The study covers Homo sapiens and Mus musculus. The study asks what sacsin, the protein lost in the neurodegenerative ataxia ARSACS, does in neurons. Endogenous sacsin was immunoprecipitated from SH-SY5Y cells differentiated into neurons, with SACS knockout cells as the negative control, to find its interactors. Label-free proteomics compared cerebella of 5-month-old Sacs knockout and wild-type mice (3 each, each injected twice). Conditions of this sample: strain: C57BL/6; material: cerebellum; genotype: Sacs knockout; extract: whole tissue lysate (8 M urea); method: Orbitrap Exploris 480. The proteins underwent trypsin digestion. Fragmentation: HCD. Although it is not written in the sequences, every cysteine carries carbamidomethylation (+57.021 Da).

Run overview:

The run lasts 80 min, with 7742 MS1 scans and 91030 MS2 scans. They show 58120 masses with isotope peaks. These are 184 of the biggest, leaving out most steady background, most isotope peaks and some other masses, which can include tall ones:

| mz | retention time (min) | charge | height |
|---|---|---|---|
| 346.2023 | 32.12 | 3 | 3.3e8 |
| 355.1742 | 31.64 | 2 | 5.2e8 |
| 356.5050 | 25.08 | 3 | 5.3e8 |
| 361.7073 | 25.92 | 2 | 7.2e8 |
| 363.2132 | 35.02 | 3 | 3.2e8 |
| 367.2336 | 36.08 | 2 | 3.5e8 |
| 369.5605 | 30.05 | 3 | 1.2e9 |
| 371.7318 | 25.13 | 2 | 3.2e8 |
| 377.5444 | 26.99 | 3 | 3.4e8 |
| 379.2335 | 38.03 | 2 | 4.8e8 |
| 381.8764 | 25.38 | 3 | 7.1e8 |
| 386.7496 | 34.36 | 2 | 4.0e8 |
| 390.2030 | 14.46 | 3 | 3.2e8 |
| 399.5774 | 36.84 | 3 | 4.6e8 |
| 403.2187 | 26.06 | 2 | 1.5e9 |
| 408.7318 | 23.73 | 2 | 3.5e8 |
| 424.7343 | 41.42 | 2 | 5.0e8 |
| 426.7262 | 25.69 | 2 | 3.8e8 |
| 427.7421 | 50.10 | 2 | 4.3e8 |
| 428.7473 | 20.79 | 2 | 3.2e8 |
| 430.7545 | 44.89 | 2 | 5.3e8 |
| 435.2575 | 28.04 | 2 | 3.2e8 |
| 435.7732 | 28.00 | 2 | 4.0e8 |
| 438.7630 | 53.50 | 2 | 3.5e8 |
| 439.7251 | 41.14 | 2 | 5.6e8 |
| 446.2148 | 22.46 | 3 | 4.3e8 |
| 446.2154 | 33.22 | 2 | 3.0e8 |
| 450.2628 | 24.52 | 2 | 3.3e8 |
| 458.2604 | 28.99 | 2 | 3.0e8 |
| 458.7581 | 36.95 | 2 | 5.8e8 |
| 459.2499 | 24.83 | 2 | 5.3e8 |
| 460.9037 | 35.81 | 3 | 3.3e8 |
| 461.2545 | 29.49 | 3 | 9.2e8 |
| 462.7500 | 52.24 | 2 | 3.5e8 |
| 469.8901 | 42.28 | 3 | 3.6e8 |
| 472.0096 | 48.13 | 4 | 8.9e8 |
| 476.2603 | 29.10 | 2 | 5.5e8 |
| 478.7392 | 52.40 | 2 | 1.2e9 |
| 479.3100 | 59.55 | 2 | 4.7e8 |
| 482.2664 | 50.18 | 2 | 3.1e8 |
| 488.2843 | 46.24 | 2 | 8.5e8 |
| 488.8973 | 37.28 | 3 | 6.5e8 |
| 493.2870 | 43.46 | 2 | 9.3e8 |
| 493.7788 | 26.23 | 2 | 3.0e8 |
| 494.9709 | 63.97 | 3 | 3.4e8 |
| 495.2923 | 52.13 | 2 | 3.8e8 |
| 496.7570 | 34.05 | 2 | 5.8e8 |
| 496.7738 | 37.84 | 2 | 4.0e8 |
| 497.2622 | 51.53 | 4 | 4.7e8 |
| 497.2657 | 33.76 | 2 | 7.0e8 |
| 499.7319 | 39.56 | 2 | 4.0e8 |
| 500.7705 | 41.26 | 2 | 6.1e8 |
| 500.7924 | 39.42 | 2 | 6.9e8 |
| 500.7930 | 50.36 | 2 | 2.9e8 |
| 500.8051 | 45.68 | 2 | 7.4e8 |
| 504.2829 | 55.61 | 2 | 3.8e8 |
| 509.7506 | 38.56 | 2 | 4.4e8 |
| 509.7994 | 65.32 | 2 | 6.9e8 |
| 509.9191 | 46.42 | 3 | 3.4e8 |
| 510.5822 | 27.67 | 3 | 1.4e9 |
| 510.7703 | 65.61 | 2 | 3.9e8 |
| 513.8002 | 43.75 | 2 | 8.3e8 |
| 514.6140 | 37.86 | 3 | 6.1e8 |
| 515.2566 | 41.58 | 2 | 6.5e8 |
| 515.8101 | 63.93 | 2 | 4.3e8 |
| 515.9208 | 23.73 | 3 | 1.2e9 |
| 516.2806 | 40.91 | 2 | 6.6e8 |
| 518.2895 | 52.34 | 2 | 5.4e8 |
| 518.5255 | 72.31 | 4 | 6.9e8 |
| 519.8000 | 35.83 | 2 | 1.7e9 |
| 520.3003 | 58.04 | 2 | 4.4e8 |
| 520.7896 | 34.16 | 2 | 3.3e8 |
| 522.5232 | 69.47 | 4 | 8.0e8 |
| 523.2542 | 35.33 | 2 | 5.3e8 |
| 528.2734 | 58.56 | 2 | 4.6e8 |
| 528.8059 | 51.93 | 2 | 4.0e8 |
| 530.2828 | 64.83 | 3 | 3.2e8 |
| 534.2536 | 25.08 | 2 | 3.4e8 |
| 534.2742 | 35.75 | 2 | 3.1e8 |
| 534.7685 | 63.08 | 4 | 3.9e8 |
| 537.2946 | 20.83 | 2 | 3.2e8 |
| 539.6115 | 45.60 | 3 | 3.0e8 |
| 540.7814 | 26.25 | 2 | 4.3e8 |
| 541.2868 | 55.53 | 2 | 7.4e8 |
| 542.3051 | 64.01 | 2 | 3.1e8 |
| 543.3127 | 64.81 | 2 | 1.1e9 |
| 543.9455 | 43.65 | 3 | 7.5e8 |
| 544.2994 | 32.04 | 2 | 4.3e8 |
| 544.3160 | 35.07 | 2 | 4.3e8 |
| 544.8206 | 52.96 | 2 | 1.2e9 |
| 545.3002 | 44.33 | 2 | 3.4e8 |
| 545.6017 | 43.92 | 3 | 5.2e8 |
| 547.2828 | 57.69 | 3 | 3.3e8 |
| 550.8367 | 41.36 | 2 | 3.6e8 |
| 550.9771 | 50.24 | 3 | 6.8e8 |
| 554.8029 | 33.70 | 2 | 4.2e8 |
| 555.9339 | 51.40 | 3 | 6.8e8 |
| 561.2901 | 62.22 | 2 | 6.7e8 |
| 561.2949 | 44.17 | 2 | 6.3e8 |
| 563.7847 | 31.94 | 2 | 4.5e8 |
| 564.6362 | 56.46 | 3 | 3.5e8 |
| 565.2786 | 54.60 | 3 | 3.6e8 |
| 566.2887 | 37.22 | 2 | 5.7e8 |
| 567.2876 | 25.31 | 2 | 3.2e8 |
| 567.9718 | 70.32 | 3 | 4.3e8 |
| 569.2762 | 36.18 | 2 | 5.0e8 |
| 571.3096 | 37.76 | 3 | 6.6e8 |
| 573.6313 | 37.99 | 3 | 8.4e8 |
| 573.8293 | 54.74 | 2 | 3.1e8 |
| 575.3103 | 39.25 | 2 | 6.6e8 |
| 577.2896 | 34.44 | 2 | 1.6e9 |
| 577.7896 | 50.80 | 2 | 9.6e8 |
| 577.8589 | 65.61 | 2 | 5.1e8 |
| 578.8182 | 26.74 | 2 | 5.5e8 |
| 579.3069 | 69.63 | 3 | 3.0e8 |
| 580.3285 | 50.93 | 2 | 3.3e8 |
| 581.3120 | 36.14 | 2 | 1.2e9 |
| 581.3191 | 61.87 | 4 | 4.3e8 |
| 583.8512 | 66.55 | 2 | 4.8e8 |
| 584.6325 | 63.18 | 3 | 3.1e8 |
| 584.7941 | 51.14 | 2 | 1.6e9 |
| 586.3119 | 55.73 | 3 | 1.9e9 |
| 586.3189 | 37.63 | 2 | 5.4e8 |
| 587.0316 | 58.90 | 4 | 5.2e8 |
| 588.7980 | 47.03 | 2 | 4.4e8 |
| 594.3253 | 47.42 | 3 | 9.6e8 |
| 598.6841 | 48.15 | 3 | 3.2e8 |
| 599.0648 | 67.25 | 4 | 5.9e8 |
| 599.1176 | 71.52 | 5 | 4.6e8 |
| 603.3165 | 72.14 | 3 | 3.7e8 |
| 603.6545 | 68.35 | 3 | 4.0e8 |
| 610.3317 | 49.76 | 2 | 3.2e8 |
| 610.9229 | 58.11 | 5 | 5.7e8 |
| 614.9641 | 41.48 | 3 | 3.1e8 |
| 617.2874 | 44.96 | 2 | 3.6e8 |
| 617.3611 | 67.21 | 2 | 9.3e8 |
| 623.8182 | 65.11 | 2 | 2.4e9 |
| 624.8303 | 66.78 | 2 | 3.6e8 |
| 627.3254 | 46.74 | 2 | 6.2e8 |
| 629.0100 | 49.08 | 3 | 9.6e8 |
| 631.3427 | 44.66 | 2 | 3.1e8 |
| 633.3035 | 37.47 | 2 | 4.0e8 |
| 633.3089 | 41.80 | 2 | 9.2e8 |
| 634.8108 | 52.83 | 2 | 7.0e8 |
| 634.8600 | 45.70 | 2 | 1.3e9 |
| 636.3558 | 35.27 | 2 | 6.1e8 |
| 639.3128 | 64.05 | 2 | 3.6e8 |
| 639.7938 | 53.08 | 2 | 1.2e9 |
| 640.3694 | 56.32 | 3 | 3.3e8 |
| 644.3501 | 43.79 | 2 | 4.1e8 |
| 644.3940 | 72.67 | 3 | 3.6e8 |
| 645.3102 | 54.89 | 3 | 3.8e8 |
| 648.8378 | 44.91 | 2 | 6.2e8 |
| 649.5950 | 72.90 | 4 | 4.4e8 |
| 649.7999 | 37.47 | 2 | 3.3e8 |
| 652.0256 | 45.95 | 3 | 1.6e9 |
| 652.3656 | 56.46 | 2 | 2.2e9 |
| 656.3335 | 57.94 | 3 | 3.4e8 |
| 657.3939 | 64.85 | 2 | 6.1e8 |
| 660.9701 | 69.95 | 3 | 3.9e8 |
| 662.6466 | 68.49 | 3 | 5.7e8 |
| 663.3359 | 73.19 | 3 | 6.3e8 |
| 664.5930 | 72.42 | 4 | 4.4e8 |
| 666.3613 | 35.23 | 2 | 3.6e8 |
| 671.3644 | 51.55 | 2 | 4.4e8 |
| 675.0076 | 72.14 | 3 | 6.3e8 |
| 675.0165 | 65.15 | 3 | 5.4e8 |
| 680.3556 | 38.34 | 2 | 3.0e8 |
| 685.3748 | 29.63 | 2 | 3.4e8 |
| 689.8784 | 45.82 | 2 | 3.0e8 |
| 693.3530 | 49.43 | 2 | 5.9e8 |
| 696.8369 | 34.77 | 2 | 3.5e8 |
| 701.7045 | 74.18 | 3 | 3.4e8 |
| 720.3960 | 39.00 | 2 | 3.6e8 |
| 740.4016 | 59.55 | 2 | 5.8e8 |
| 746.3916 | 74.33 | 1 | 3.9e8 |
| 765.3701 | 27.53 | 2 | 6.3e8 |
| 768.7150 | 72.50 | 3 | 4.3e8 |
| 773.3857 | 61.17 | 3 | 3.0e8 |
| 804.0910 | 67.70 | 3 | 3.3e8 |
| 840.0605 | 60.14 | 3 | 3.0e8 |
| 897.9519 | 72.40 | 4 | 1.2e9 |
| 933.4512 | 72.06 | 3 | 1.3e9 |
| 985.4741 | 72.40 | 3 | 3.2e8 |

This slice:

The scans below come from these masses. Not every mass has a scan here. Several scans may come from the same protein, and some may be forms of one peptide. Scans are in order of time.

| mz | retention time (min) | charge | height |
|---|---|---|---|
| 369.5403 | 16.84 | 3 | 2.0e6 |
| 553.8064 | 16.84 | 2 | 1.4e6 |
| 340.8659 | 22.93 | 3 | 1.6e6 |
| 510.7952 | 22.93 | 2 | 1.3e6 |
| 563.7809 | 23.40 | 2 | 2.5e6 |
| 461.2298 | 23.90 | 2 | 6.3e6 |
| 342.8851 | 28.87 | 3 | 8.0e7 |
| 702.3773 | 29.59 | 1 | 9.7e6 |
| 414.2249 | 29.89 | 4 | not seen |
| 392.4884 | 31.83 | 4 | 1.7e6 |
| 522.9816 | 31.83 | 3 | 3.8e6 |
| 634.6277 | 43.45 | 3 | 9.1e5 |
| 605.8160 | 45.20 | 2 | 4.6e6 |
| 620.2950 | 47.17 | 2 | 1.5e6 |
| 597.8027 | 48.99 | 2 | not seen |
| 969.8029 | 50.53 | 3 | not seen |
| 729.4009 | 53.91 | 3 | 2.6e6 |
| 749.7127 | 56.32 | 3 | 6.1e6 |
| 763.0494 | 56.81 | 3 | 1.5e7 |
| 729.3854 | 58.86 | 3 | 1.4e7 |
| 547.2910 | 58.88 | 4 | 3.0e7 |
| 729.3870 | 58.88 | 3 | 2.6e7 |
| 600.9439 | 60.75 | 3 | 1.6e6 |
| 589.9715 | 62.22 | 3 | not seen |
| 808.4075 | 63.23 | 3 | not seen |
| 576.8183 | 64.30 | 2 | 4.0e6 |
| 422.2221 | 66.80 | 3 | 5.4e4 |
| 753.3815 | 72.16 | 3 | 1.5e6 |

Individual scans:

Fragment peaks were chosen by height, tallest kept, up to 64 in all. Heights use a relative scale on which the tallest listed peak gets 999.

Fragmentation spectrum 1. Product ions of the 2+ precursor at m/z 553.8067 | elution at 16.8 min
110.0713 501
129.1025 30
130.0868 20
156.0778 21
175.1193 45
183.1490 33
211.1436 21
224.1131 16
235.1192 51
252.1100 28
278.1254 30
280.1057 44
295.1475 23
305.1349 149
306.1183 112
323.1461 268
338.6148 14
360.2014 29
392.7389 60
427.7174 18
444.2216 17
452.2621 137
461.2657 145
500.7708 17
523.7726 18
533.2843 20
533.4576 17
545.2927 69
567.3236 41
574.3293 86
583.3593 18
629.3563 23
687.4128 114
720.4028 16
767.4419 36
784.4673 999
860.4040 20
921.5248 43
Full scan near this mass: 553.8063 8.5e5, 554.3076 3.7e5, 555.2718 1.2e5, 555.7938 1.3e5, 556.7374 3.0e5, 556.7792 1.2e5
Interpretation: ANHPLLTGQR
Assignment confidence: 99%
Other possibilities: -
From: V-type proton ATPase catalytic subunit A (Atp6v1a, P50516)
Peak identities:
ion	m/z
imm. H	110.0713
y1+	175.1193
internal-PL-CO	183.1490
internal-PL	211.1436
internal-NH-CO	224.1131
internal-HP	235.1192
internal-NH	252.1100
a3+	295.1475
b3-H2O+	305.1349
b3-NH3+	306.1183
b3+	323.1461
y3+	360.2014
y7++	392.7389
y4-NH3+	444.2216
y8-H2O++	452.2621
y8++	461.2657
b5+	533.2843
p-NH3++	545.2927
y5+	574.3293
y6+	687.4128
y7-NH3+	767.4419
y7+	784.4673
y8+	921.5248

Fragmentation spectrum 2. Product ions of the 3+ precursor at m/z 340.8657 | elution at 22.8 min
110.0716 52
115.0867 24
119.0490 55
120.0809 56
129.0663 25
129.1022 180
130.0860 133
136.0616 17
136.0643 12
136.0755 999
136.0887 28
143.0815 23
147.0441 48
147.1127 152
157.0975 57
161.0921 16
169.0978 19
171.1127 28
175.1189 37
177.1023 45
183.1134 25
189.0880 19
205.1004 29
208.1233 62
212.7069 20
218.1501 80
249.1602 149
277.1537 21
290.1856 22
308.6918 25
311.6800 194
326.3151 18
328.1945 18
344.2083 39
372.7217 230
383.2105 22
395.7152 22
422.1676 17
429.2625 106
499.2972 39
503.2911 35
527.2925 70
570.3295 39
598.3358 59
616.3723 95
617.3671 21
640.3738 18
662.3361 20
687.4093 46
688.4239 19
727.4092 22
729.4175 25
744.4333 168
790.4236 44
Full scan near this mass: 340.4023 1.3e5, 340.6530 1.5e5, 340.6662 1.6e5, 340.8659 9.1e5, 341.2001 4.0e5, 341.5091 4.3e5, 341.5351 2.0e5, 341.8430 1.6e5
Interpretation: YLGALREAK
Assignment confidence: 99%
Other possibilities: -
From: Neurochondrin (Ncdn, Q9Z0E0)
Peak identities:
ion	m/z
internal-GA	129.0663
y1-H2O+	129.1022
y1-NH3+	130.0860
imm. Y	136.0755
y1+	147.1127
internal-LG	171.1127
y2+	218.1501
a2+	249.1602
b2+	277.1537
y5++	308.6918
y6++	344.2083
y7++	372.7217
y8++	429.2625
y4+	503.2911
y5+	616.3723
y6+	687.4093
y7-NH3+	727.4092
y7+	744.4333

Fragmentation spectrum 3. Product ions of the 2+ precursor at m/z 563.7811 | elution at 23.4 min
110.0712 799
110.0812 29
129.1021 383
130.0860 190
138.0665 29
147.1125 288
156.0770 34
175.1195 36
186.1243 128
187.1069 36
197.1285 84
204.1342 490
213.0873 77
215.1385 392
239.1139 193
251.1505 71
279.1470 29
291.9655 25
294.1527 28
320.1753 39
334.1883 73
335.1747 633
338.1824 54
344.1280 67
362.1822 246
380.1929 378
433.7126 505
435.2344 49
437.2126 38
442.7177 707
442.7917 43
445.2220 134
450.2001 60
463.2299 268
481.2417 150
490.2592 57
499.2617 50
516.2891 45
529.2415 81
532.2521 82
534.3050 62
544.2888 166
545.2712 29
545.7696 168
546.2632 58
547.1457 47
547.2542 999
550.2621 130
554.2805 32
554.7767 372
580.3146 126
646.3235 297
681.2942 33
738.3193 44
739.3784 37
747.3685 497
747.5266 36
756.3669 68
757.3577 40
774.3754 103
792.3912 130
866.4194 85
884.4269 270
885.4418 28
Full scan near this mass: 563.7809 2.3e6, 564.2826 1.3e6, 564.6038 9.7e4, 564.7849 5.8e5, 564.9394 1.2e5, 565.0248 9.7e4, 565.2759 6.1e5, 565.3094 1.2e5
Interpretation: EIHTVPDMGK
Assignment confidence: 99%
Other possibilities: -
From: Serine/threonine-protein phosphatase 2A activator (Ptpa, P58389)
Peak identities:
ion	m/z
imm. H	110.0712
y1-H2O+	129.1021
y1-NH3+	130.0860
y1+	147.1125
y2-H2O+	186.1243
y2-NH3+	187.1069
internal-VP	197.1285
y2+	204.1342
internal-PD	213.0873
a2+	215.1385
internal-HT	239.1139
internal-IH	251.1505
y3+	335.1747
internal-HTV	338.1824
internal-PDM	344.1280
b3-H2O+	362.1822
b3+	380.1929
y8-H2O++	433.7126
internal-HTVP	435.2344
y8++	442.7177
y4+	450.2001
b4-H2O+	463.2299
b4+	481.2417
y9-H2O++	490.2592
y9++	499.2617
y5-H2O+	529.2415
y5+	547.2542
p-H2O++	554.7767
b5+	580.3146
y6+	646.3235
y7+	747.3685
b7-H2O+	774.3754
b7+	792.3912
y8-H2O+	866.4194
y8+	884.4269

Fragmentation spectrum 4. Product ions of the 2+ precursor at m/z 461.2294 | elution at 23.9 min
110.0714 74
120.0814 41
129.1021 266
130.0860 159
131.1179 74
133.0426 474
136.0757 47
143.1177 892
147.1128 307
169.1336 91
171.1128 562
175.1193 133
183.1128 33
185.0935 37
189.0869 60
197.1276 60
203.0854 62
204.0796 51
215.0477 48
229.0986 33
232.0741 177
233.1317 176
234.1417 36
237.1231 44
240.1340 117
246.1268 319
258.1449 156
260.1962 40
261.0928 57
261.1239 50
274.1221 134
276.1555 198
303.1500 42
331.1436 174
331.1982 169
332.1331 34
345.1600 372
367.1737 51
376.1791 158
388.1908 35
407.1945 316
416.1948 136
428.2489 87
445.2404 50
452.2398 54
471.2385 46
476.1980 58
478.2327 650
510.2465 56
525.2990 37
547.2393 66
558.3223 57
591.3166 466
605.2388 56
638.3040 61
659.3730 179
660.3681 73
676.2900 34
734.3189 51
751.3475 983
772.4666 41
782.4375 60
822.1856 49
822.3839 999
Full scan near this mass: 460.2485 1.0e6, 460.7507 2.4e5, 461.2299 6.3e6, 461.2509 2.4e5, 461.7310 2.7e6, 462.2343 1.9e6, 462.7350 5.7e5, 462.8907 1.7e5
Interpretation: VACIAMEK
Assignment confidence: 99%
Other possibilities: -
From: Peripheral plasma membrane protein CASK (Cask, O70589)
Peak identities:
ion	m/z
y1-H2O+	129.1021
y1-NH3+	130.0860
imm. C(cam)	133.0426
a2+	143.1177
y1+	147.1128
b2+	171.1128
internal-AM	203.0854
internal-AC-CO	204.0796
internal-AC	232.0741
internal-CI-CO	246.1268
y2-H2O+	258.1449
internal-ME	261.0928
internal-CI	274.1221
y2+	276.1555
a3+	303.1500
b3+	331.1436
internal-ACI	345.1600
y6-H2O++	367.1737
y6++	376.1791
y3+	407.1945
internal-ACIA	416.1948
internal-CIAM	476.1980
y4+	478.2327
y5+	591.3166
y6-NH3+	734.3189
y6+	751.3475
y7+	822.3839

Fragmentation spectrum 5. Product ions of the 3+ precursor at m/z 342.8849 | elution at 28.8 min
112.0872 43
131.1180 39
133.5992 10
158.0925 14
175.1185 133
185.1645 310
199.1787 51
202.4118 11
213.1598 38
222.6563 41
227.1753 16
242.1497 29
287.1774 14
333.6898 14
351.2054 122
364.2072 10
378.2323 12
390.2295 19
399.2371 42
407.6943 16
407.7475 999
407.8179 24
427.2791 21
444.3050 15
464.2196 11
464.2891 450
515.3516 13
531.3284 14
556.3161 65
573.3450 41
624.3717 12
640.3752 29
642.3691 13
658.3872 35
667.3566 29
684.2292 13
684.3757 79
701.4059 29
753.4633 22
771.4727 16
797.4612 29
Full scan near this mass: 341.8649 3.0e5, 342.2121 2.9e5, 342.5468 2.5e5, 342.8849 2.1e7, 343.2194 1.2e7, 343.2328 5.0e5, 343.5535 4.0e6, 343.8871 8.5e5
Interpretation: VILQELRR
Assignment confidence: 99%
Other possibilities: -
From: Ubiquitin-conjugating enzyme E2 variant 2 (Ube2v2, Q9D2M8) (or a close relative)
Peak identities:
ion	m/z
imm. R-NH3	112.0872
y1-NH3+	158.0925
y1+	175.1185
a2+	185.1645
internal-IL-CO	199.1787
b2+	213.1598
y3++	222.6563
internal-IL	227.1753
internal-LQ	242.1497
y4++	287.1774
y5++	351.2054
y6-NH3++	399.2371
y6++	407.7475
y3-NH3+	427.2791
y3+	444.3050
y7++	464.2891
y4-NH3+	556.3161
y4+	573.3450
y5-NH3+	684.3757
y5+	701.4059
y6-NH3+	797.4612

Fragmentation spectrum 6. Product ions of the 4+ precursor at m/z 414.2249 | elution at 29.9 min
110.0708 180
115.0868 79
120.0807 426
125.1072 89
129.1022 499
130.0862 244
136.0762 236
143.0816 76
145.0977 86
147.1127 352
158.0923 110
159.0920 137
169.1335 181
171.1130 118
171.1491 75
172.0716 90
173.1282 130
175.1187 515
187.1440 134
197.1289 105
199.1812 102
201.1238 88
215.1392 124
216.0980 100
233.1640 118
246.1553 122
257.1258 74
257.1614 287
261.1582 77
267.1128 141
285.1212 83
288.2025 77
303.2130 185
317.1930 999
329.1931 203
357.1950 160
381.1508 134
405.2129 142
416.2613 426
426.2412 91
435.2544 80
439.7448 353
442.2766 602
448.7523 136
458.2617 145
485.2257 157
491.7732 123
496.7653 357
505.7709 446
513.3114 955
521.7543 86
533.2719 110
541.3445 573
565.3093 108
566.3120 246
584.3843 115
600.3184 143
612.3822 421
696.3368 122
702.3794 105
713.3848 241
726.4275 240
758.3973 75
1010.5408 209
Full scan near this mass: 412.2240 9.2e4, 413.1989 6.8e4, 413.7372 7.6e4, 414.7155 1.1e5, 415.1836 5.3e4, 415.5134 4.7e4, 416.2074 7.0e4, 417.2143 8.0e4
Interpretation: RTALVANT[Dehydrated]SNMPVAAR
Assignment confidence: 60%
Other possibilities: RTALVANTS[Dehydrated]NMPVAAR [30%]
The doubt is over which residue is modified.
From: V-type proton ATPase catalytic subunit A (Atp6v1a, P50516)
Peak identities for the first candidate:
ion	m/z
internal-AA-CO	115.0868
internal-AA	143.0816
y1-NH3+	158.0923
internal-PV-CO	169.1335
internal-VA	171.1130
y1+	175.1187
internal-PV	197.1289
y2+	246.1553
y5++	257.1614
internal-NT[Dehydrated]S	285.1212
y3+	317.1930
b3+	329.1931
y4+	416.2613
b9-H2O++	439.7448
b4+	442.2766
b9++	448.7523
b10-H2O++	496.7653
b10++	505.7709
y5+	513.3114
y10++	521.7543
b5+	541.3445
a6+	584.3843
b6+	612.3822
b7+	726.4275
y7+	758.3973
b10+	1010.5408

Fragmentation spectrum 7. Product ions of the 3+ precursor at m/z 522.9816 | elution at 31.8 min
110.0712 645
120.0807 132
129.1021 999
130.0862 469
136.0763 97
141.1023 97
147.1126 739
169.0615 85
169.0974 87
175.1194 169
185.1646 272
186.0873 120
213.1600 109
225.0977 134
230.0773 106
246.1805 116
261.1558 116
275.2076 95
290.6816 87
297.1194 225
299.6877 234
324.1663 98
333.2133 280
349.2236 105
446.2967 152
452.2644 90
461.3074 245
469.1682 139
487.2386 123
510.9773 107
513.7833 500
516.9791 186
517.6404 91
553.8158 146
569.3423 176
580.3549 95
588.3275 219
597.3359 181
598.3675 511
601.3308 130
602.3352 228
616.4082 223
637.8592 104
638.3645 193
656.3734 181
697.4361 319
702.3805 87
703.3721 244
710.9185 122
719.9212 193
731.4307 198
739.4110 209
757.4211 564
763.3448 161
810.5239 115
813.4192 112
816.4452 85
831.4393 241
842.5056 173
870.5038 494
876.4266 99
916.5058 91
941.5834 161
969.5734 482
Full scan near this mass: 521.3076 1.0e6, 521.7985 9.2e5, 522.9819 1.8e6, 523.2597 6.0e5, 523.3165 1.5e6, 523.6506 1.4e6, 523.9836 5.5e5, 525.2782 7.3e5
Interpretation: DRLLASTLVHSVKK
Assignment confidence: 99%
Other possibilities: -
From: Bcl-2-associated transcription factor 1 (Bclaf1, Q8K019)
Peak identities:
ion	m/z
imm. H	110.0712
y1-H2O+	129.1021
y1-NH3+	130.0862
y1+	147.1126
internal-LV-CO	185.1646
internal-LV	213.1600
internal-HS	225.0977
y2+	275.2076
y5-H2O++	290.6816
y5++	299.6877
internal-VHS	324.1663
y6++	349.2236
internal-HSVK	452.2644
y4+	461.3074
p-H2O+++	516.9791
b10++	553.8158
b5+	569.3423
y5-H2O+	580.3549
b11-H2O++	588.3275
b11++	597.3359
y5+	598.3675
b12-H2O++	637.8592
b6-H2O+	638.3645
b6+	656.3734
y6+	697.4361
b13++	710.9185
b7-H2O+	739.4110
b7+	757.4211
y7+	810.5239
a8+	842.5056
b8+	870.5038
a9+	941.5834
b9+	969.5734
Likely interfering peptide: QGQDGLLSVK [z=2] - b2+ 186.0873, y2+ 246.1805, y3+ 333.2133, y4+ 446.2967, y7+ 731.4307, y9+ 916.5058

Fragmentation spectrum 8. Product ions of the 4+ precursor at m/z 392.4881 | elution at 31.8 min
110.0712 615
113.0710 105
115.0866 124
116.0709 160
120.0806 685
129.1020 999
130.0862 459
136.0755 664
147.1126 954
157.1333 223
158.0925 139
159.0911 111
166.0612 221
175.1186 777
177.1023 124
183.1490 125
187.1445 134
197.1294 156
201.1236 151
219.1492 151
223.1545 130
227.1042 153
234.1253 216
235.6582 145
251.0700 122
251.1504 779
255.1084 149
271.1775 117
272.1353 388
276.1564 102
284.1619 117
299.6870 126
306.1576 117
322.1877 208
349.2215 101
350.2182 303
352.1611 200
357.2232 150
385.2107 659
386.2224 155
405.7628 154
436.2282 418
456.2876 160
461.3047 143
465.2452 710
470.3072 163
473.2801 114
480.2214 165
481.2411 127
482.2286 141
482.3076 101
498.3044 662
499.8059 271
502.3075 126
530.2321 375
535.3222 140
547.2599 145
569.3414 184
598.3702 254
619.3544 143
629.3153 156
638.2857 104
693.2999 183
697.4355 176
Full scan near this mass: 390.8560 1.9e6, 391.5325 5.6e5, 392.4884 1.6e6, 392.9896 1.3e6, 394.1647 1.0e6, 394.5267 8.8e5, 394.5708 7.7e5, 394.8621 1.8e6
Same neutral mass as scan 7, at another charge and at about the same time. The peaks in common include that scan's b5+, y1+, y4+, y5+, y5++, y6+ and y6++.
Interpretation: DRLLASTLVHSVKK
Assignment confidence: 99%
Other possibilities: -
From: Bcl-2-associated transcription factor 1 (Bclaf1, Q8K019)
Peak identities:
ion	m/z
imm. H	110.0712
y1-H2O+	129.1020
y1-NH3+	130.0862
y1+	147.1126
b2-NH3+	255.1084
b2+	272.1353
y5++	299.6870
y6++	349.2215
internal-LVH	350.2182
y7++	405.7628
y8++	456.2876
y4+	461.3047
a4+	470.3072
b4+	498.3044
y9++	499.8059
y10++	535.3222
b5+	569.3414
y5+	598.3702
y6+	697.4355

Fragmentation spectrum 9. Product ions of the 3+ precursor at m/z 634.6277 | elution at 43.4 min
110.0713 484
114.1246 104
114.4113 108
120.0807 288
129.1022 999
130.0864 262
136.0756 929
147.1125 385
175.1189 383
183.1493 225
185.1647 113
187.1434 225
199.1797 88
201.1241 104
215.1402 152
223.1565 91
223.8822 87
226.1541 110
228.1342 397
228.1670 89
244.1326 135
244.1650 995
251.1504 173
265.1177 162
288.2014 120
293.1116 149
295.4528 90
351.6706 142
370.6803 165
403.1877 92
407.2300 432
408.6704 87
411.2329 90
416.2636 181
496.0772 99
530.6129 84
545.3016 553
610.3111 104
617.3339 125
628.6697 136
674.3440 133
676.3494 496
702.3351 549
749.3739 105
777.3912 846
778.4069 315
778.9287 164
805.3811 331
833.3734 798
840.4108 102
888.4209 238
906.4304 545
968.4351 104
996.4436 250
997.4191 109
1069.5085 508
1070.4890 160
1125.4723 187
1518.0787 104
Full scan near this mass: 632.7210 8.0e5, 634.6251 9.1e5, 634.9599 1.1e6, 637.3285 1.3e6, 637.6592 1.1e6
Interpretation: LRSCQGMYETMEQLR
Assignment confidence: 99%
Other possibilities: -
From: TBC1 domain family member 10B (Tbc1d10b, Q8BHL3)
Peak identities:
ion	m/z
imm. Y	136.0756
y1+	175.1189
internal-YE-CO	265.1177
y2+	288.2014
internal-YE	293.1116
b6++	351.6706
b7-NH3++	408.6704
y3+	416.2636
y4+	545.3016
a6+	674.3440
y5+	676.3494
b6+	702.3351
y6+	777.3912
a7+	805.3811
b7+	833.3734
y7-H2O+	888.4209
y7+	906.4304
b8+	996.4436
y8+	1069.5085
b9+	1125.4723

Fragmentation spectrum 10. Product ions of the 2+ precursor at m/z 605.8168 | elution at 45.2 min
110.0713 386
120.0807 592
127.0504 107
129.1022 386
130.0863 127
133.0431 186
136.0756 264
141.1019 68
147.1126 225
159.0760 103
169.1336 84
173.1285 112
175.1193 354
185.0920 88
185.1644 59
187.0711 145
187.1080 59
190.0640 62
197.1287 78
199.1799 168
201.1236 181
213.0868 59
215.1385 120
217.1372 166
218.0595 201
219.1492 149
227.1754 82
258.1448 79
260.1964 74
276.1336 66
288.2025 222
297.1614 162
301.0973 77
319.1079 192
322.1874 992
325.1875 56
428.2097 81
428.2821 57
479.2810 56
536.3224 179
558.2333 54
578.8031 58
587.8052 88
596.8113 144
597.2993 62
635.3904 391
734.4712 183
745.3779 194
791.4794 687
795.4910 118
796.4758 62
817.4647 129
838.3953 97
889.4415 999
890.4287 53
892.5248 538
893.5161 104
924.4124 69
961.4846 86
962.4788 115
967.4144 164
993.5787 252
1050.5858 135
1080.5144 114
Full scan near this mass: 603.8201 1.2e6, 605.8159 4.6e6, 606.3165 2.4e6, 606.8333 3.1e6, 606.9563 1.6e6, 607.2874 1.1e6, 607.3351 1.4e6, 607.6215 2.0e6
Interpretation: CGTTGVVTFIR
Assignment confidence: 99%
Other possibilities: -
From: Protein phosphatase 1E (Ppm1e, Q80TL0)
Peak identities:
ion	m/z
imm. F	120.0807
a1+	133.0431
y1+	175.1193
a2+	190.0640
b2+	218.0595
internal-TGV	258.1448
y2+	288.2025
b3-H2O+	301.0973
b3+	319.1079
y4+	536.3224
b6-H2O+	558.2333
p-H2O++	596.8113
p-NH3++	597.2993
y5+	635.3904
y7+	791.4794
y8+	892.5248
y9+	993.5787
y10+	1050.5858

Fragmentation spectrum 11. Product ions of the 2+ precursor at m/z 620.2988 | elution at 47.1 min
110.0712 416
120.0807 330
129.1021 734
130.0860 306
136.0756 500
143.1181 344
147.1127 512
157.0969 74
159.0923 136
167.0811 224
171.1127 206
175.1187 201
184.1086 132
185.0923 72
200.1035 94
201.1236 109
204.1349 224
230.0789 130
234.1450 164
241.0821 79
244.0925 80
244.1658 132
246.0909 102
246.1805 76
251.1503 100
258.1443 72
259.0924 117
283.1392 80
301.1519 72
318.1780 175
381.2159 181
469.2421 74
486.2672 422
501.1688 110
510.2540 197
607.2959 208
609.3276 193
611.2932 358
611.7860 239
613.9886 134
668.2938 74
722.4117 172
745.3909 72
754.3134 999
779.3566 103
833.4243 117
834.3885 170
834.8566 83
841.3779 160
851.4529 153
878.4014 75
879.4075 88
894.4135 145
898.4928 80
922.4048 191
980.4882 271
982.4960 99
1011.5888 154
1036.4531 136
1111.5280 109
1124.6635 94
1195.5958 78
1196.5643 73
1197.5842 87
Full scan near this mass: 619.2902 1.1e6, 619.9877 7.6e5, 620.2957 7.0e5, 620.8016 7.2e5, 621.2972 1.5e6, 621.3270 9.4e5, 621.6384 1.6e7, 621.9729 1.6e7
Interpretation: QMEELVEFSK
Assignment confidence: 99%
Other possibilities: -
From: Transmembrane protein 62 (Tmem62, Q8BXJ9)
Peak identities:
ion	m/z
imm. F	120.0807
y1-H2O+	129.1021
y1-NH3+	130.0860
y1+	147.1127
y2+	234.1450
y3+	381.2159
b4-NH3+	501.1688
y4+	510.2540
y5+	609.3276
p-H2O++	611.2932
p-NH3++	611.7860
y6+	722.4117
y7-H2O+	833.4243
b7-H2O+	841.3779
y7+	851.4529
y8+	980.4882
y9+	1111.5280

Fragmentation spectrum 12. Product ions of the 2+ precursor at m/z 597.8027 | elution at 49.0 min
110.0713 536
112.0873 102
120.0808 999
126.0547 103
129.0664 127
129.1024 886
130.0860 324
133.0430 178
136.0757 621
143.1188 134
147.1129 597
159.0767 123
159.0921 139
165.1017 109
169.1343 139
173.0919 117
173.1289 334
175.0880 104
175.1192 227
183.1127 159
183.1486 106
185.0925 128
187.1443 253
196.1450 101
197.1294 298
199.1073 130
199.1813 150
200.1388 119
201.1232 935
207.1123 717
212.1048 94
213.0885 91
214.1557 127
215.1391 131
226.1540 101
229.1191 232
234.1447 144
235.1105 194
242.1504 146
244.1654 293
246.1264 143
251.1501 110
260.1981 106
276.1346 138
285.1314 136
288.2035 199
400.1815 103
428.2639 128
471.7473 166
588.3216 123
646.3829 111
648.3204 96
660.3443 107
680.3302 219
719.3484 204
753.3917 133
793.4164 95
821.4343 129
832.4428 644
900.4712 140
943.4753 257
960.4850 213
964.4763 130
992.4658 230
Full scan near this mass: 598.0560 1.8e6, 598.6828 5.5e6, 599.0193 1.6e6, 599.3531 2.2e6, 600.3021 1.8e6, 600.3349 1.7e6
Interpretation: SFQGEIDALSK
Assignment confidence: 99%
Other possibilities: -
From: Homeobox protein cut-like 1 (Cux1, P53564)
Peak identities:
ion	m/z
imm. F	120.0808
y1-H2O+	129.1024
y1-NH3+	130.0860
y1+	147.1129
a2+	207.1123
y2+	234.1447
b2+	235.1105
y9-H2O++	471.7473
y6+	646.3829
y8+	832.4428
y9-NH3+	943.4753
y9+	960.4850

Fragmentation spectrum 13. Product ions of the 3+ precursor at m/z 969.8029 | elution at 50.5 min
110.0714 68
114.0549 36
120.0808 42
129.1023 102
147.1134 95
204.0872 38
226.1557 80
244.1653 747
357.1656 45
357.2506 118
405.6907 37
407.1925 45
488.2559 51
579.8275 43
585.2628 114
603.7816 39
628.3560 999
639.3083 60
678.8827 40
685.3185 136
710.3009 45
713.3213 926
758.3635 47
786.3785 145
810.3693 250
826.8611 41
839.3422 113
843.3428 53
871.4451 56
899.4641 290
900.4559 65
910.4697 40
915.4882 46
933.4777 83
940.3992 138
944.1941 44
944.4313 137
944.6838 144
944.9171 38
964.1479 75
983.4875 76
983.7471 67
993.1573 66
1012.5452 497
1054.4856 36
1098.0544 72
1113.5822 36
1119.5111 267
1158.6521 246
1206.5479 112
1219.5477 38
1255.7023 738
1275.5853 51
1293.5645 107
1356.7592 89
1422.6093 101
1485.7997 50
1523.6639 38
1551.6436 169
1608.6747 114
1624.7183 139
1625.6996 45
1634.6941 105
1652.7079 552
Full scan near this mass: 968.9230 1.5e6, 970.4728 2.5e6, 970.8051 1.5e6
Interpretation: [Acetyl]-AEGERQPPPDSSEETPPTTQNFIIPK
Assignment confidence: 99%
Other possibilities: -
From: Serine/threonine-protein phosphatase 2A activator (Ptpa, P58389)
Peak identities:
ion	m/z
b1+	114.0549
imm. F	120.0808
y1-H2O+	129.1023
y1+	147.1134
y2-H2O+	226.1557
y2+	244.1653
b6++	357.1656
y3+	357.2506
b7++	405.6907
internal-PPPD	407.1925
y10++	579.8275
b5+	585.2628
b11++	603.7816
y11++	628.3560
internal-PPTTQN	639.3083
y12++	678.8827
b6+	713.3213
b7+	810.3693
b15++	826.8611
p-NH3+++	964.1479
y20++	1098.0544
b10+	1119.5111
y10+	1158.6521
b11+	1206.5479
b22++	1219.5477
y11+	1255.7023
b12+	1293.5645
y12+	1356.7592
b13+	1422.6093
y13+	1485.7997
a14+	1523.6639
b14+	1551.6436
a15+	1624.7183
b15-H2O+	1634.6941
b15+	1652.7079

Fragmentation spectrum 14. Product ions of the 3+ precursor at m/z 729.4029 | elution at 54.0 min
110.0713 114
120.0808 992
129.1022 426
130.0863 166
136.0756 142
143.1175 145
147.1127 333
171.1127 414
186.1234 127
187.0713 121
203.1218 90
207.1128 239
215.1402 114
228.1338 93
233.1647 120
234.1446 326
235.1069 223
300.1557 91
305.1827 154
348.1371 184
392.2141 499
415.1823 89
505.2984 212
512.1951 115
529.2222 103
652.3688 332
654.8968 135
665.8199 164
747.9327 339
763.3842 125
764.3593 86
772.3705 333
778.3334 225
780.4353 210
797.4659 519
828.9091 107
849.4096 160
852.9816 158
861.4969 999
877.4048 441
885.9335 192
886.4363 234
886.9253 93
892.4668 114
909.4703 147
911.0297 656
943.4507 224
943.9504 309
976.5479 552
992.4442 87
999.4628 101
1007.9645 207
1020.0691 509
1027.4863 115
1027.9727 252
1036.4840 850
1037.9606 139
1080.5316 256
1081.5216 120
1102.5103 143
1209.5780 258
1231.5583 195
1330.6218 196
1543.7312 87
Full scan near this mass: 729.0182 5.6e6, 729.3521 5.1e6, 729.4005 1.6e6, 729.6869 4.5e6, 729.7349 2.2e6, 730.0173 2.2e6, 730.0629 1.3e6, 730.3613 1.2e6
Interpretation: FSMVQVWPVRQVRPVTEK
Assignment confidence: 90%
Other possibilities: -
From: V-type proton ATPase catalytic subunit A (Atp6v1a, P50516)
Peak identities:
ion	m/z
imm. F	120.0808
y1-H2O+	129.1022
y1-NH3+	130.0863
y1+	147.1127
a2+	207.1128
b2+	235.1069
b3-H2O+	348.1371
y11++	654.8968
y12++	747.9327
y13++	797.4659
y14-NH3++	852.9816
y14++	861.4969
y15++	911.0297
y16++	976.5479
y17++	1020.0691

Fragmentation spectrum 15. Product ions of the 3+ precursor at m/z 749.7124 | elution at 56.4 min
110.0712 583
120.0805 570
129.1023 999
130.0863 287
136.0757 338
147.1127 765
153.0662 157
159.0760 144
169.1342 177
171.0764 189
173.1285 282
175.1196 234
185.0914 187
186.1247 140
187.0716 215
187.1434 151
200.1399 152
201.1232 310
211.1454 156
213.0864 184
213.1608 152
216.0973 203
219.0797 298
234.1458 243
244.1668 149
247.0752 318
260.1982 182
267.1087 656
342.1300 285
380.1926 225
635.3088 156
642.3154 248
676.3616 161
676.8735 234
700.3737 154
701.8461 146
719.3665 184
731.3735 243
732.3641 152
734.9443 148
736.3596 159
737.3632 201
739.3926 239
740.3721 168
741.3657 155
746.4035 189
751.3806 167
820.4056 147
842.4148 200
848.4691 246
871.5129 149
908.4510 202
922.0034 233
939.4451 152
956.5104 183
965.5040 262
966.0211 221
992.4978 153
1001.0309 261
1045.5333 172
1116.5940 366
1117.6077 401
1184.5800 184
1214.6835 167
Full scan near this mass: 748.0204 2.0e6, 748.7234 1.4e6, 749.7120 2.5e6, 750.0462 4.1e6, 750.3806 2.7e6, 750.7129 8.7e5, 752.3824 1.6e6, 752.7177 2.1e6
Interpretation: DMASFHERPIVFALSNPTSK
Assignment confidence: 90%
Other possibilities: -
From: NADP-dependent malic enzyme, mitochondrial (Me3, Q8BMF3)
Peak identities:
ion	m/z
imm. H	110.0712
imm. F	120.0805
y1-H2O+	129.1023
y1-NH3+	130.0863
y1+	147.1127
a2+	219.0797
y2+	234.1458
b2+	247.0752
b11++	642.3154
y7+	746.4035
b13++	751.3806
b15-H2O++	842.4148
y15++	848.4691
b16++	908.4510
y16++	922.0034
y17-H2O++	956.5104
y17++	965.5040
y18++	1001.0309

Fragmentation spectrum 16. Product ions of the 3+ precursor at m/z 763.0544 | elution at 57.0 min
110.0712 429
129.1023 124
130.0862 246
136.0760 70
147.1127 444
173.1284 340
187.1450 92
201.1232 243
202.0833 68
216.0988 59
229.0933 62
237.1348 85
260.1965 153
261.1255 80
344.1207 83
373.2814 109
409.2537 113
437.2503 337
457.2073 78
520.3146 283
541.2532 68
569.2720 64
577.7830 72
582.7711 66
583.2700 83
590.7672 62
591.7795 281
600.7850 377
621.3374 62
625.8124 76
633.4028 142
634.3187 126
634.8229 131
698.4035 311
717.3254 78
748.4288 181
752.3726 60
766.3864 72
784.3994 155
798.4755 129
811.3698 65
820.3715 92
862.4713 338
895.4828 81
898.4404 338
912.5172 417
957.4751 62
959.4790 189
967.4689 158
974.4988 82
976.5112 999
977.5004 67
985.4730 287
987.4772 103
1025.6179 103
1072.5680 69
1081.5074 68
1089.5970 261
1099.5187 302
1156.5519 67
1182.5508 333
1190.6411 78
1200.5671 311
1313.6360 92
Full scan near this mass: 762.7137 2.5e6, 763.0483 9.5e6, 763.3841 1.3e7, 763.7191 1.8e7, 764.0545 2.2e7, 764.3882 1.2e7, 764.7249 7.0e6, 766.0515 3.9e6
Interpretation: no peptide assigned

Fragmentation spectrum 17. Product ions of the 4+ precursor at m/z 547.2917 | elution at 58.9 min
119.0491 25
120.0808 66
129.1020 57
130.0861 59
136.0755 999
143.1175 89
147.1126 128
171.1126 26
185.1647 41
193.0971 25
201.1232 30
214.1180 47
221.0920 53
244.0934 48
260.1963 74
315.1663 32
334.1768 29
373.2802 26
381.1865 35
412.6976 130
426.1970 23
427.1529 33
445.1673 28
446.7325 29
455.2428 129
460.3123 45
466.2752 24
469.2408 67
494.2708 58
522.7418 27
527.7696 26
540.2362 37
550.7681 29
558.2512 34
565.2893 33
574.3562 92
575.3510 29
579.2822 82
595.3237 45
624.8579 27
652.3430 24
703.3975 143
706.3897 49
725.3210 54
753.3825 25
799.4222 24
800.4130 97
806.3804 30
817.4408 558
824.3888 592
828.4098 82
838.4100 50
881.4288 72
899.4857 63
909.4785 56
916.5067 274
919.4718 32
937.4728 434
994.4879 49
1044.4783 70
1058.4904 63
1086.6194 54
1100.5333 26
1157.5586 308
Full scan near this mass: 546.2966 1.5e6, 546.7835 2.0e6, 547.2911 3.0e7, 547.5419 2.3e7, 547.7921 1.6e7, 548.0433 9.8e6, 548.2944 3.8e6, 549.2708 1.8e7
Interpretation: VGSHITGGDIYGIVNENSLIK
Assignment confidence: 99%
Other possibilities: -
From: V-type proton ATPase catalytic subunit A (Atp6v1a, P50516)
Peak identities:
ion	m/z
a2+	129.1020
y1-NH3+	130.0861
imm. Y	136.0755
internal-GI-CO	143.1175
y1+	147.1126
internal-GI	171.1126
internal-YG-CO	193.0971
internal-SL	201.1232
internal-VN	214.1180
internal-YG	221.0920
internal-NE	244.0934
y2+	260.1963
internal-NSL	315.1663
internal-IYG	334.1768
y3+	373.2802
b4+	381.1865
b9++	412.6976
internal-NENS	445.1673
y4+	460.3123
a5+	466.2752
b10++	469.2408
b5+	494.2708
b11++	550.7681
y5+	574.3562
b12++	579.2822
b6+	595.3237
b7+	652.3430
y6+	703.3975
y7-H2O+	799.4222
y7-NH3+	800.4130
b9-H2O+	806.3804
y7+	817.4408
b9+	824.3888
y8-NH3+	899.4857
a10+	909.4785
y8+	916.5067
b10+	937.4728
y10+	1086.6194
b11+	1100.5333
b12+	1157.5586

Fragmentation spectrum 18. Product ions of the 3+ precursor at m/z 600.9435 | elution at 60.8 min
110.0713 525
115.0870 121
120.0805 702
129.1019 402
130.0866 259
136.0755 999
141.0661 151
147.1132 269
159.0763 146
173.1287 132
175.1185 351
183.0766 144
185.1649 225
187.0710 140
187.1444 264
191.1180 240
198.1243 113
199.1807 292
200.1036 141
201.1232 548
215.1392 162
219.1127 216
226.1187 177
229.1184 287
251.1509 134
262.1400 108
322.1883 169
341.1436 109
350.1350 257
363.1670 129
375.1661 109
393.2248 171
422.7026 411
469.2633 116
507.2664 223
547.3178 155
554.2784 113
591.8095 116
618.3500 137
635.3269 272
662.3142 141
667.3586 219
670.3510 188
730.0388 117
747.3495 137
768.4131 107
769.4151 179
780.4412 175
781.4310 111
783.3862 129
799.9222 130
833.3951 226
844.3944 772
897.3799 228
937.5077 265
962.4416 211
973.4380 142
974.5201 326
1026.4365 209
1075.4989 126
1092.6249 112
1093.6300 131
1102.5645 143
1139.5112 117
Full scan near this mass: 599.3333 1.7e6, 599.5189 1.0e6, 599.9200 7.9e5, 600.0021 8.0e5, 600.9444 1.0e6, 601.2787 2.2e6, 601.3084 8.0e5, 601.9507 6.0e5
Interpretation: ADYAQLLEDM[Oxidation]QNAFR
Assignment confidence: 99%
Other possibilities: -
From: V-type proton ATPase catalytic subunit A (Atp6v1a, P50516)
Peak identities:
ion	m/z
imm. F	120.0805
imm. Y	136.0755
a2+	159.0763
y1+	175.1185
b2+	187.0710
y2+	322.1883
b3+	350.1350
internal-YAQ	363.1670
y3+	393.2248
y4+	507.2664
y5+	635.3269
b6+	662.3142
y7-CH4SO+	833.3951
y7+	897.3799
y8+	1026.4365
y9+	1139.5112

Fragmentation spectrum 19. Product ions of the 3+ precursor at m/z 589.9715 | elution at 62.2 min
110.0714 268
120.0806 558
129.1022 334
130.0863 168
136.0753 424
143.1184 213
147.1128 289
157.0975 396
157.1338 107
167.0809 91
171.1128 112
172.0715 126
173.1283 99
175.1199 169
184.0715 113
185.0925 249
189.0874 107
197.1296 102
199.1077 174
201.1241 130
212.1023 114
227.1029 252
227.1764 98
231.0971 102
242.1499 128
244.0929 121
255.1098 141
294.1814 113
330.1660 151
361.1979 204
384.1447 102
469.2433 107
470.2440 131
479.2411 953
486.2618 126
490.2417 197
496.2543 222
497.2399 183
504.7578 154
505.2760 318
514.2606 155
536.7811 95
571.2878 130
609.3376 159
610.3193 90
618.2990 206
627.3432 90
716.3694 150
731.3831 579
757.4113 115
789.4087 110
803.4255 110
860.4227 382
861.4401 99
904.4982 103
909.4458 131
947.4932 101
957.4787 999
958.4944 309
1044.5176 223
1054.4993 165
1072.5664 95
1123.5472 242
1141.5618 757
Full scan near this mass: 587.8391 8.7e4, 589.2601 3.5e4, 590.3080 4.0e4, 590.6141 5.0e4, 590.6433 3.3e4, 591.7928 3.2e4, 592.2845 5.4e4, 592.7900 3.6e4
Interpretation: NGTAGLIPSPELQEWR
Assignment confidence: 99%
Other possibilities: -
From: Peripheral plasma membrane protein CASK (Cask, O70589)
Peak identities:
ion	m/z
internal-GL-CO	143.1184
internal-PS-CO	157.0975
internal-PS-H2O	167.0809
internal-GL	171.1128
b2+	172.0715
y1+	175.1199
internal-PS	185.0925
internal-PE-CO	199.1077
internal-PE	227.1029
internal-LI	227.1764
internal-LQ	242.1499
b3-H2O+	255.1098
y2+	361.1979
b5-NH3+	384.1447
y7-H2O++	470.2440
y7++	479.2411
y3+	490.2417
b6-H2O+	496.2543
b6-NH3+	497.2399
b6+	514.2606
y9++	571.2878
b7-H2O+	609.3376
b7-NH3+	610.3193
y4+	618.2990
b7+	627.3432
y5+	731.3831
y6+	860.4227
y7+	957.4787
y8+	1044.5176
y9-H2O+	1123.5472
y9+	1141.5618

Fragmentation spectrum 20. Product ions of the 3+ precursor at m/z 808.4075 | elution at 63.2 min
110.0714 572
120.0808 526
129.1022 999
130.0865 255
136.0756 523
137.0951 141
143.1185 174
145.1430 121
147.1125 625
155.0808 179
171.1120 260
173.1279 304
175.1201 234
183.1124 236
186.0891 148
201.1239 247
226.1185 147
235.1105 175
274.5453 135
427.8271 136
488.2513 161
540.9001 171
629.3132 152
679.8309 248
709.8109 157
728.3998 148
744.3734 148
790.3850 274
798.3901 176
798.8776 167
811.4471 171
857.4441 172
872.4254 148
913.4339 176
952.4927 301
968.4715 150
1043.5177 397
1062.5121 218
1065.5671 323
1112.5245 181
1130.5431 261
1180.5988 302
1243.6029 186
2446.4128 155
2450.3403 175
Interpretation: ITREEVEGESLDLCLQQLYK
Assignment confidence: 90%
Other possibilities: -
From: Protein phosphatase 1E (Ppm1e, Q80TL0)
Peak identities:
ion	m/z
y1-H2O+	129.1022
y1-NH3+	130.0865
imm. Y	136.0756
y1+	147.1125
b5+	629.3132
b12++	679.8309
b6+	728.3998
b7+	857.4441
y7+	952.4927
b9+	1043.5177
y8+	1065.5671
b10-H2O+	1112.5245
b10+	1130.5431
y9+	1180.5988
b11+	1243.6029

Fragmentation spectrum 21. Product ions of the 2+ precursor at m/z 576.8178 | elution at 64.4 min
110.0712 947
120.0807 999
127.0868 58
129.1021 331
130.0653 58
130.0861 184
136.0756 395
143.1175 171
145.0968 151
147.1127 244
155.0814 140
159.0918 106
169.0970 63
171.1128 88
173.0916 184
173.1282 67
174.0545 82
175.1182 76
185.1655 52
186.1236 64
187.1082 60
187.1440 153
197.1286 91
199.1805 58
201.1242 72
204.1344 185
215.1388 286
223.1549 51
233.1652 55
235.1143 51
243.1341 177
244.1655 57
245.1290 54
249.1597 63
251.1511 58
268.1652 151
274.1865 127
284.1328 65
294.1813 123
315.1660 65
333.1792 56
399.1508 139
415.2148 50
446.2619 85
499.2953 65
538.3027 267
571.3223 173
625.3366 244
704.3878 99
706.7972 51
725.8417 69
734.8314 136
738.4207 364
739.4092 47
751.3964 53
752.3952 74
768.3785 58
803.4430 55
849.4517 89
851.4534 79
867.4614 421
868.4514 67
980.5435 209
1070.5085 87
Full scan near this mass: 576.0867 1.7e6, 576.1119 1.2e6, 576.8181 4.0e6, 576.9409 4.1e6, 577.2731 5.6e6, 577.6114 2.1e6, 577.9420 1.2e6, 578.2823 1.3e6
Interpretation: ATLEISPFFK
Assignment confidence: 99%
Other possibilities: -
From: a variant or close relative of Inositol-trisphosphate 3-kinase A (Itpka, Q8R071)
Peak identities:
ion	m/z
imm. F	120.0807
y1-H2O+	129.1021
y1-NH3+	130.0861
a2+	145.0968
y1+	147.1127
b2-H2O+	155.0814
b2+	173.0916
internal-IS-CO	173.1282
internal-TL-CO	187.1440
internal-TL-H2O	197.1286
internal-IS	201.1242
internal-TL	215.1388
internal-LE	243.1341
internal-PF	245.1290
b3-H2O+	268.1652
y2+	294.1813
b4+	415.2148
y4+	538.3027
y5+	625.3366
y6+	738.4207
y7-H2O+	849.4517
y7+	867.4614
y8+	980.5435

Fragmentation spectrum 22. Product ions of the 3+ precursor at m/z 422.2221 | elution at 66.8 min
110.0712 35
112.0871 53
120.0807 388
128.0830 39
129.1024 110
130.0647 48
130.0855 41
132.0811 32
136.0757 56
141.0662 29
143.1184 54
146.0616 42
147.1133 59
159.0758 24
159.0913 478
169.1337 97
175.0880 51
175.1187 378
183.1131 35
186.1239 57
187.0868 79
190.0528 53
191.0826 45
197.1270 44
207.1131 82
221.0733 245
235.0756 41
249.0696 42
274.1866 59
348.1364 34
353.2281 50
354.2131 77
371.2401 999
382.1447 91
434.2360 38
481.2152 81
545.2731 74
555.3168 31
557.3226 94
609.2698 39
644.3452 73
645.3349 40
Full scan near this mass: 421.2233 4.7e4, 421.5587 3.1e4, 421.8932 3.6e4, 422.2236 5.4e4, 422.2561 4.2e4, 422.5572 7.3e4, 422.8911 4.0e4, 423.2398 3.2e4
Interpretation: FSM[Oxidation]VQVWPVR
Assignment confidence: 99%
Other possibilities: -
From: V-type proton ATPase catalytic subunit A (Atp6v1a, P50516)
Peak identities:
ion	m/z
imm. R-NH3	112.0871
imm. F	120.0807
imm. W	159.0913
internal-PV-CO	169.1337
y1+	175.1187
y3++	186.1239
internal-PV	197.1270
a2+	207.1131
internal-SM[Oxidation]	235.0756
y2+	274.1866
y3-H2O+	353.2281
y3-NH3+	354.2131
y3+	371.2401
b3+	382.1447
b4+	481.2152
b5-CH4SO+	545.2731
y4+	557.3226
b5+	609.2698
b6-CH4SO+	644.3452

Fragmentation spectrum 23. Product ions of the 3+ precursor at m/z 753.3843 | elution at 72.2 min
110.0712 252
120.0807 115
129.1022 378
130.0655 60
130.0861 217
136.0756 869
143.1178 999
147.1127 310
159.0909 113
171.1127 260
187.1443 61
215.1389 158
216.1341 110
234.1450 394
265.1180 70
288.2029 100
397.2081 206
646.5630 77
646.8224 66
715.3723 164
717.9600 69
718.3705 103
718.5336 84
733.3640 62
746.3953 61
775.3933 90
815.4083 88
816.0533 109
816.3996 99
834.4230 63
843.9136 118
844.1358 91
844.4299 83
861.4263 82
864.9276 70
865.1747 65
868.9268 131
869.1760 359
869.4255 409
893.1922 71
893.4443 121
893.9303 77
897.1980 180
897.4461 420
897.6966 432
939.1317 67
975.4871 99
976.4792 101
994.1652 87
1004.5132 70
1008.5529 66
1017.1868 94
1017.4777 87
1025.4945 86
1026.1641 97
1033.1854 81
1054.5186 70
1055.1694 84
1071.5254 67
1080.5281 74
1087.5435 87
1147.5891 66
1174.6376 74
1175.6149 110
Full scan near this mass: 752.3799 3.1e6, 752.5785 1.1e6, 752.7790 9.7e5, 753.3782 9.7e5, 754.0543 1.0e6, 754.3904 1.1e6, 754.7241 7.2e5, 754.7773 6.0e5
Interpretation: ASSSVPPATAPAAAGGPGPGFGFASK picked at isotope +1
Assignment confidence: 40%
Other possibilities: KVPEKEEENISVASHHPEAK [10%]; another sequence or form [50%]
The evidence is split between these peptides.
From: Phosphatidylinositol 5-phosphate 4-kinase type-2 gamma (Pip4k2c, Q91XU3), if the peptide is right
Peak identities for the first candidate:
ion	m/z
imm. F	120.0807
y1-H2O+	129.1022
y1-NH3+	130.0861
y1+	147.1127
y2-H2O+	216.1341
y2+	234.1450
y19++	816.3996
y20++	864.9276
b10+	869.4255

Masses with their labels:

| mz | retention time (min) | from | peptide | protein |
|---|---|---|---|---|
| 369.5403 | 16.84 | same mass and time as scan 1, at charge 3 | ANHPLLTGQR | Atp6v1a |
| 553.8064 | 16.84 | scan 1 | ANHPLLTGQR | Atp6v1a |
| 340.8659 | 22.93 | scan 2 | YLGALREAK | Ncdn |
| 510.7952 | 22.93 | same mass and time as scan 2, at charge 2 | YLGALREAK | Ncdn |
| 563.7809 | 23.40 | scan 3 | EIHTVPDMGK | Ptpa |
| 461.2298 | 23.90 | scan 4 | VACIAMEK | Cask |
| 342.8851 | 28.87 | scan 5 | VILQELRR | Ube2v2 (or a close relative) |
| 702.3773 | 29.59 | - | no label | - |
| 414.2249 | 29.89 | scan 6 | RTALVANT[Dehydrated]SNMPVAAR (site uncertain) | Atp6v1a |
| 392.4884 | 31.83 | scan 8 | DRLLASTLVHSVKK | Bclaf1 |
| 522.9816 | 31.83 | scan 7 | DRLLASTLVHSVKK | Bclaf1 |
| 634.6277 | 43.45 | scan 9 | LRSCQGMYETMEQLR | Tbc1d10b |
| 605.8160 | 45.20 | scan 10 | CGTTGVVTFIR | Ppm1e |
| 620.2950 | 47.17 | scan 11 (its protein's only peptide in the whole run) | QMEELVEFSK | Tmem62 (rests on one peptide) |
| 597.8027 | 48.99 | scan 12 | SFQGEIDALSK | Cux1 |
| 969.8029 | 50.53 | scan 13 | [Acetyl]-AEGERQPPPDSSEETPPTTQNFIIPK | Ptpa |
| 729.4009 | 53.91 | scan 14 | FSMVQVWPVRQVRPVTEK | Atp6v1a |
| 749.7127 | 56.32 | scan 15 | DMASFHERPIVFALSNPTSK | Me3 |
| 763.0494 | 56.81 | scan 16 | no label | - |
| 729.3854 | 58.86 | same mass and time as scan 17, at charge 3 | VGSHITGGDIYGIVNENSLIK | Atp6v1a |
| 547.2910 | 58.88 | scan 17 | VGSHITGGDIYGIVNENSLIK | Atp6v1a |
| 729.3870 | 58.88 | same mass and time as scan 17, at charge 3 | VGSHITGGDIYGIVNENSLIK | Atp6v1a |
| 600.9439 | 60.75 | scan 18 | ADYAQLLEDM[Oxidation]QNAFR | Atp6v1a |
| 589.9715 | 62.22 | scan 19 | NGTAGLIPSPELQEWR | Cask |
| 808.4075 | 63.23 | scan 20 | ITREEVEGESLDLCLQQLYK | Ppm1e |
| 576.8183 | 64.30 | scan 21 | ATLEISPFFK | a variant or close relative of Itpka |
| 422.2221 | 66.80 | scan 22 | FSM[Oxidation]VQVWPVR | Atp6v1a |
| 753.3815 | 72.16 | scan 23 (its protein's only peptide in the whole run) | ASSSVPPATAPAAAGGPGPGFGFASK picked at isotope +1 (only a guess) | Pip4k2c, if the peptide is right (rests on one peptide) |

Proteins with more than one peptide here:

- Scans 1, 6, 14, 17, 18 and 22: 6 peptides of V-type proton ATPase catalytic subunit A (Atp6v1a, P50516). These scans cover residues 143-163, 203-220, 223-232, 308-323 and 599-613 of its 617 residues.
- Scans 3 and 13: 2 peptides of Serine/threonine-protein phosphatase 2A activator (Ptpa, P58389). These scans cover residues 2-27 and 29-38 of its 323 residues.
- Scans 4 and 19: 2 peptides of Peripheral plasma membrane protein CASK (Cask, O70589). These scans cover residues 666-689 of its 926 residues.
- Scans 10 and 20: 2 peptides of Protein phosphatase 1E (Ppm1e, Q80TL0). These scans cover residues 132-151 and 325-335 of its 749 residues.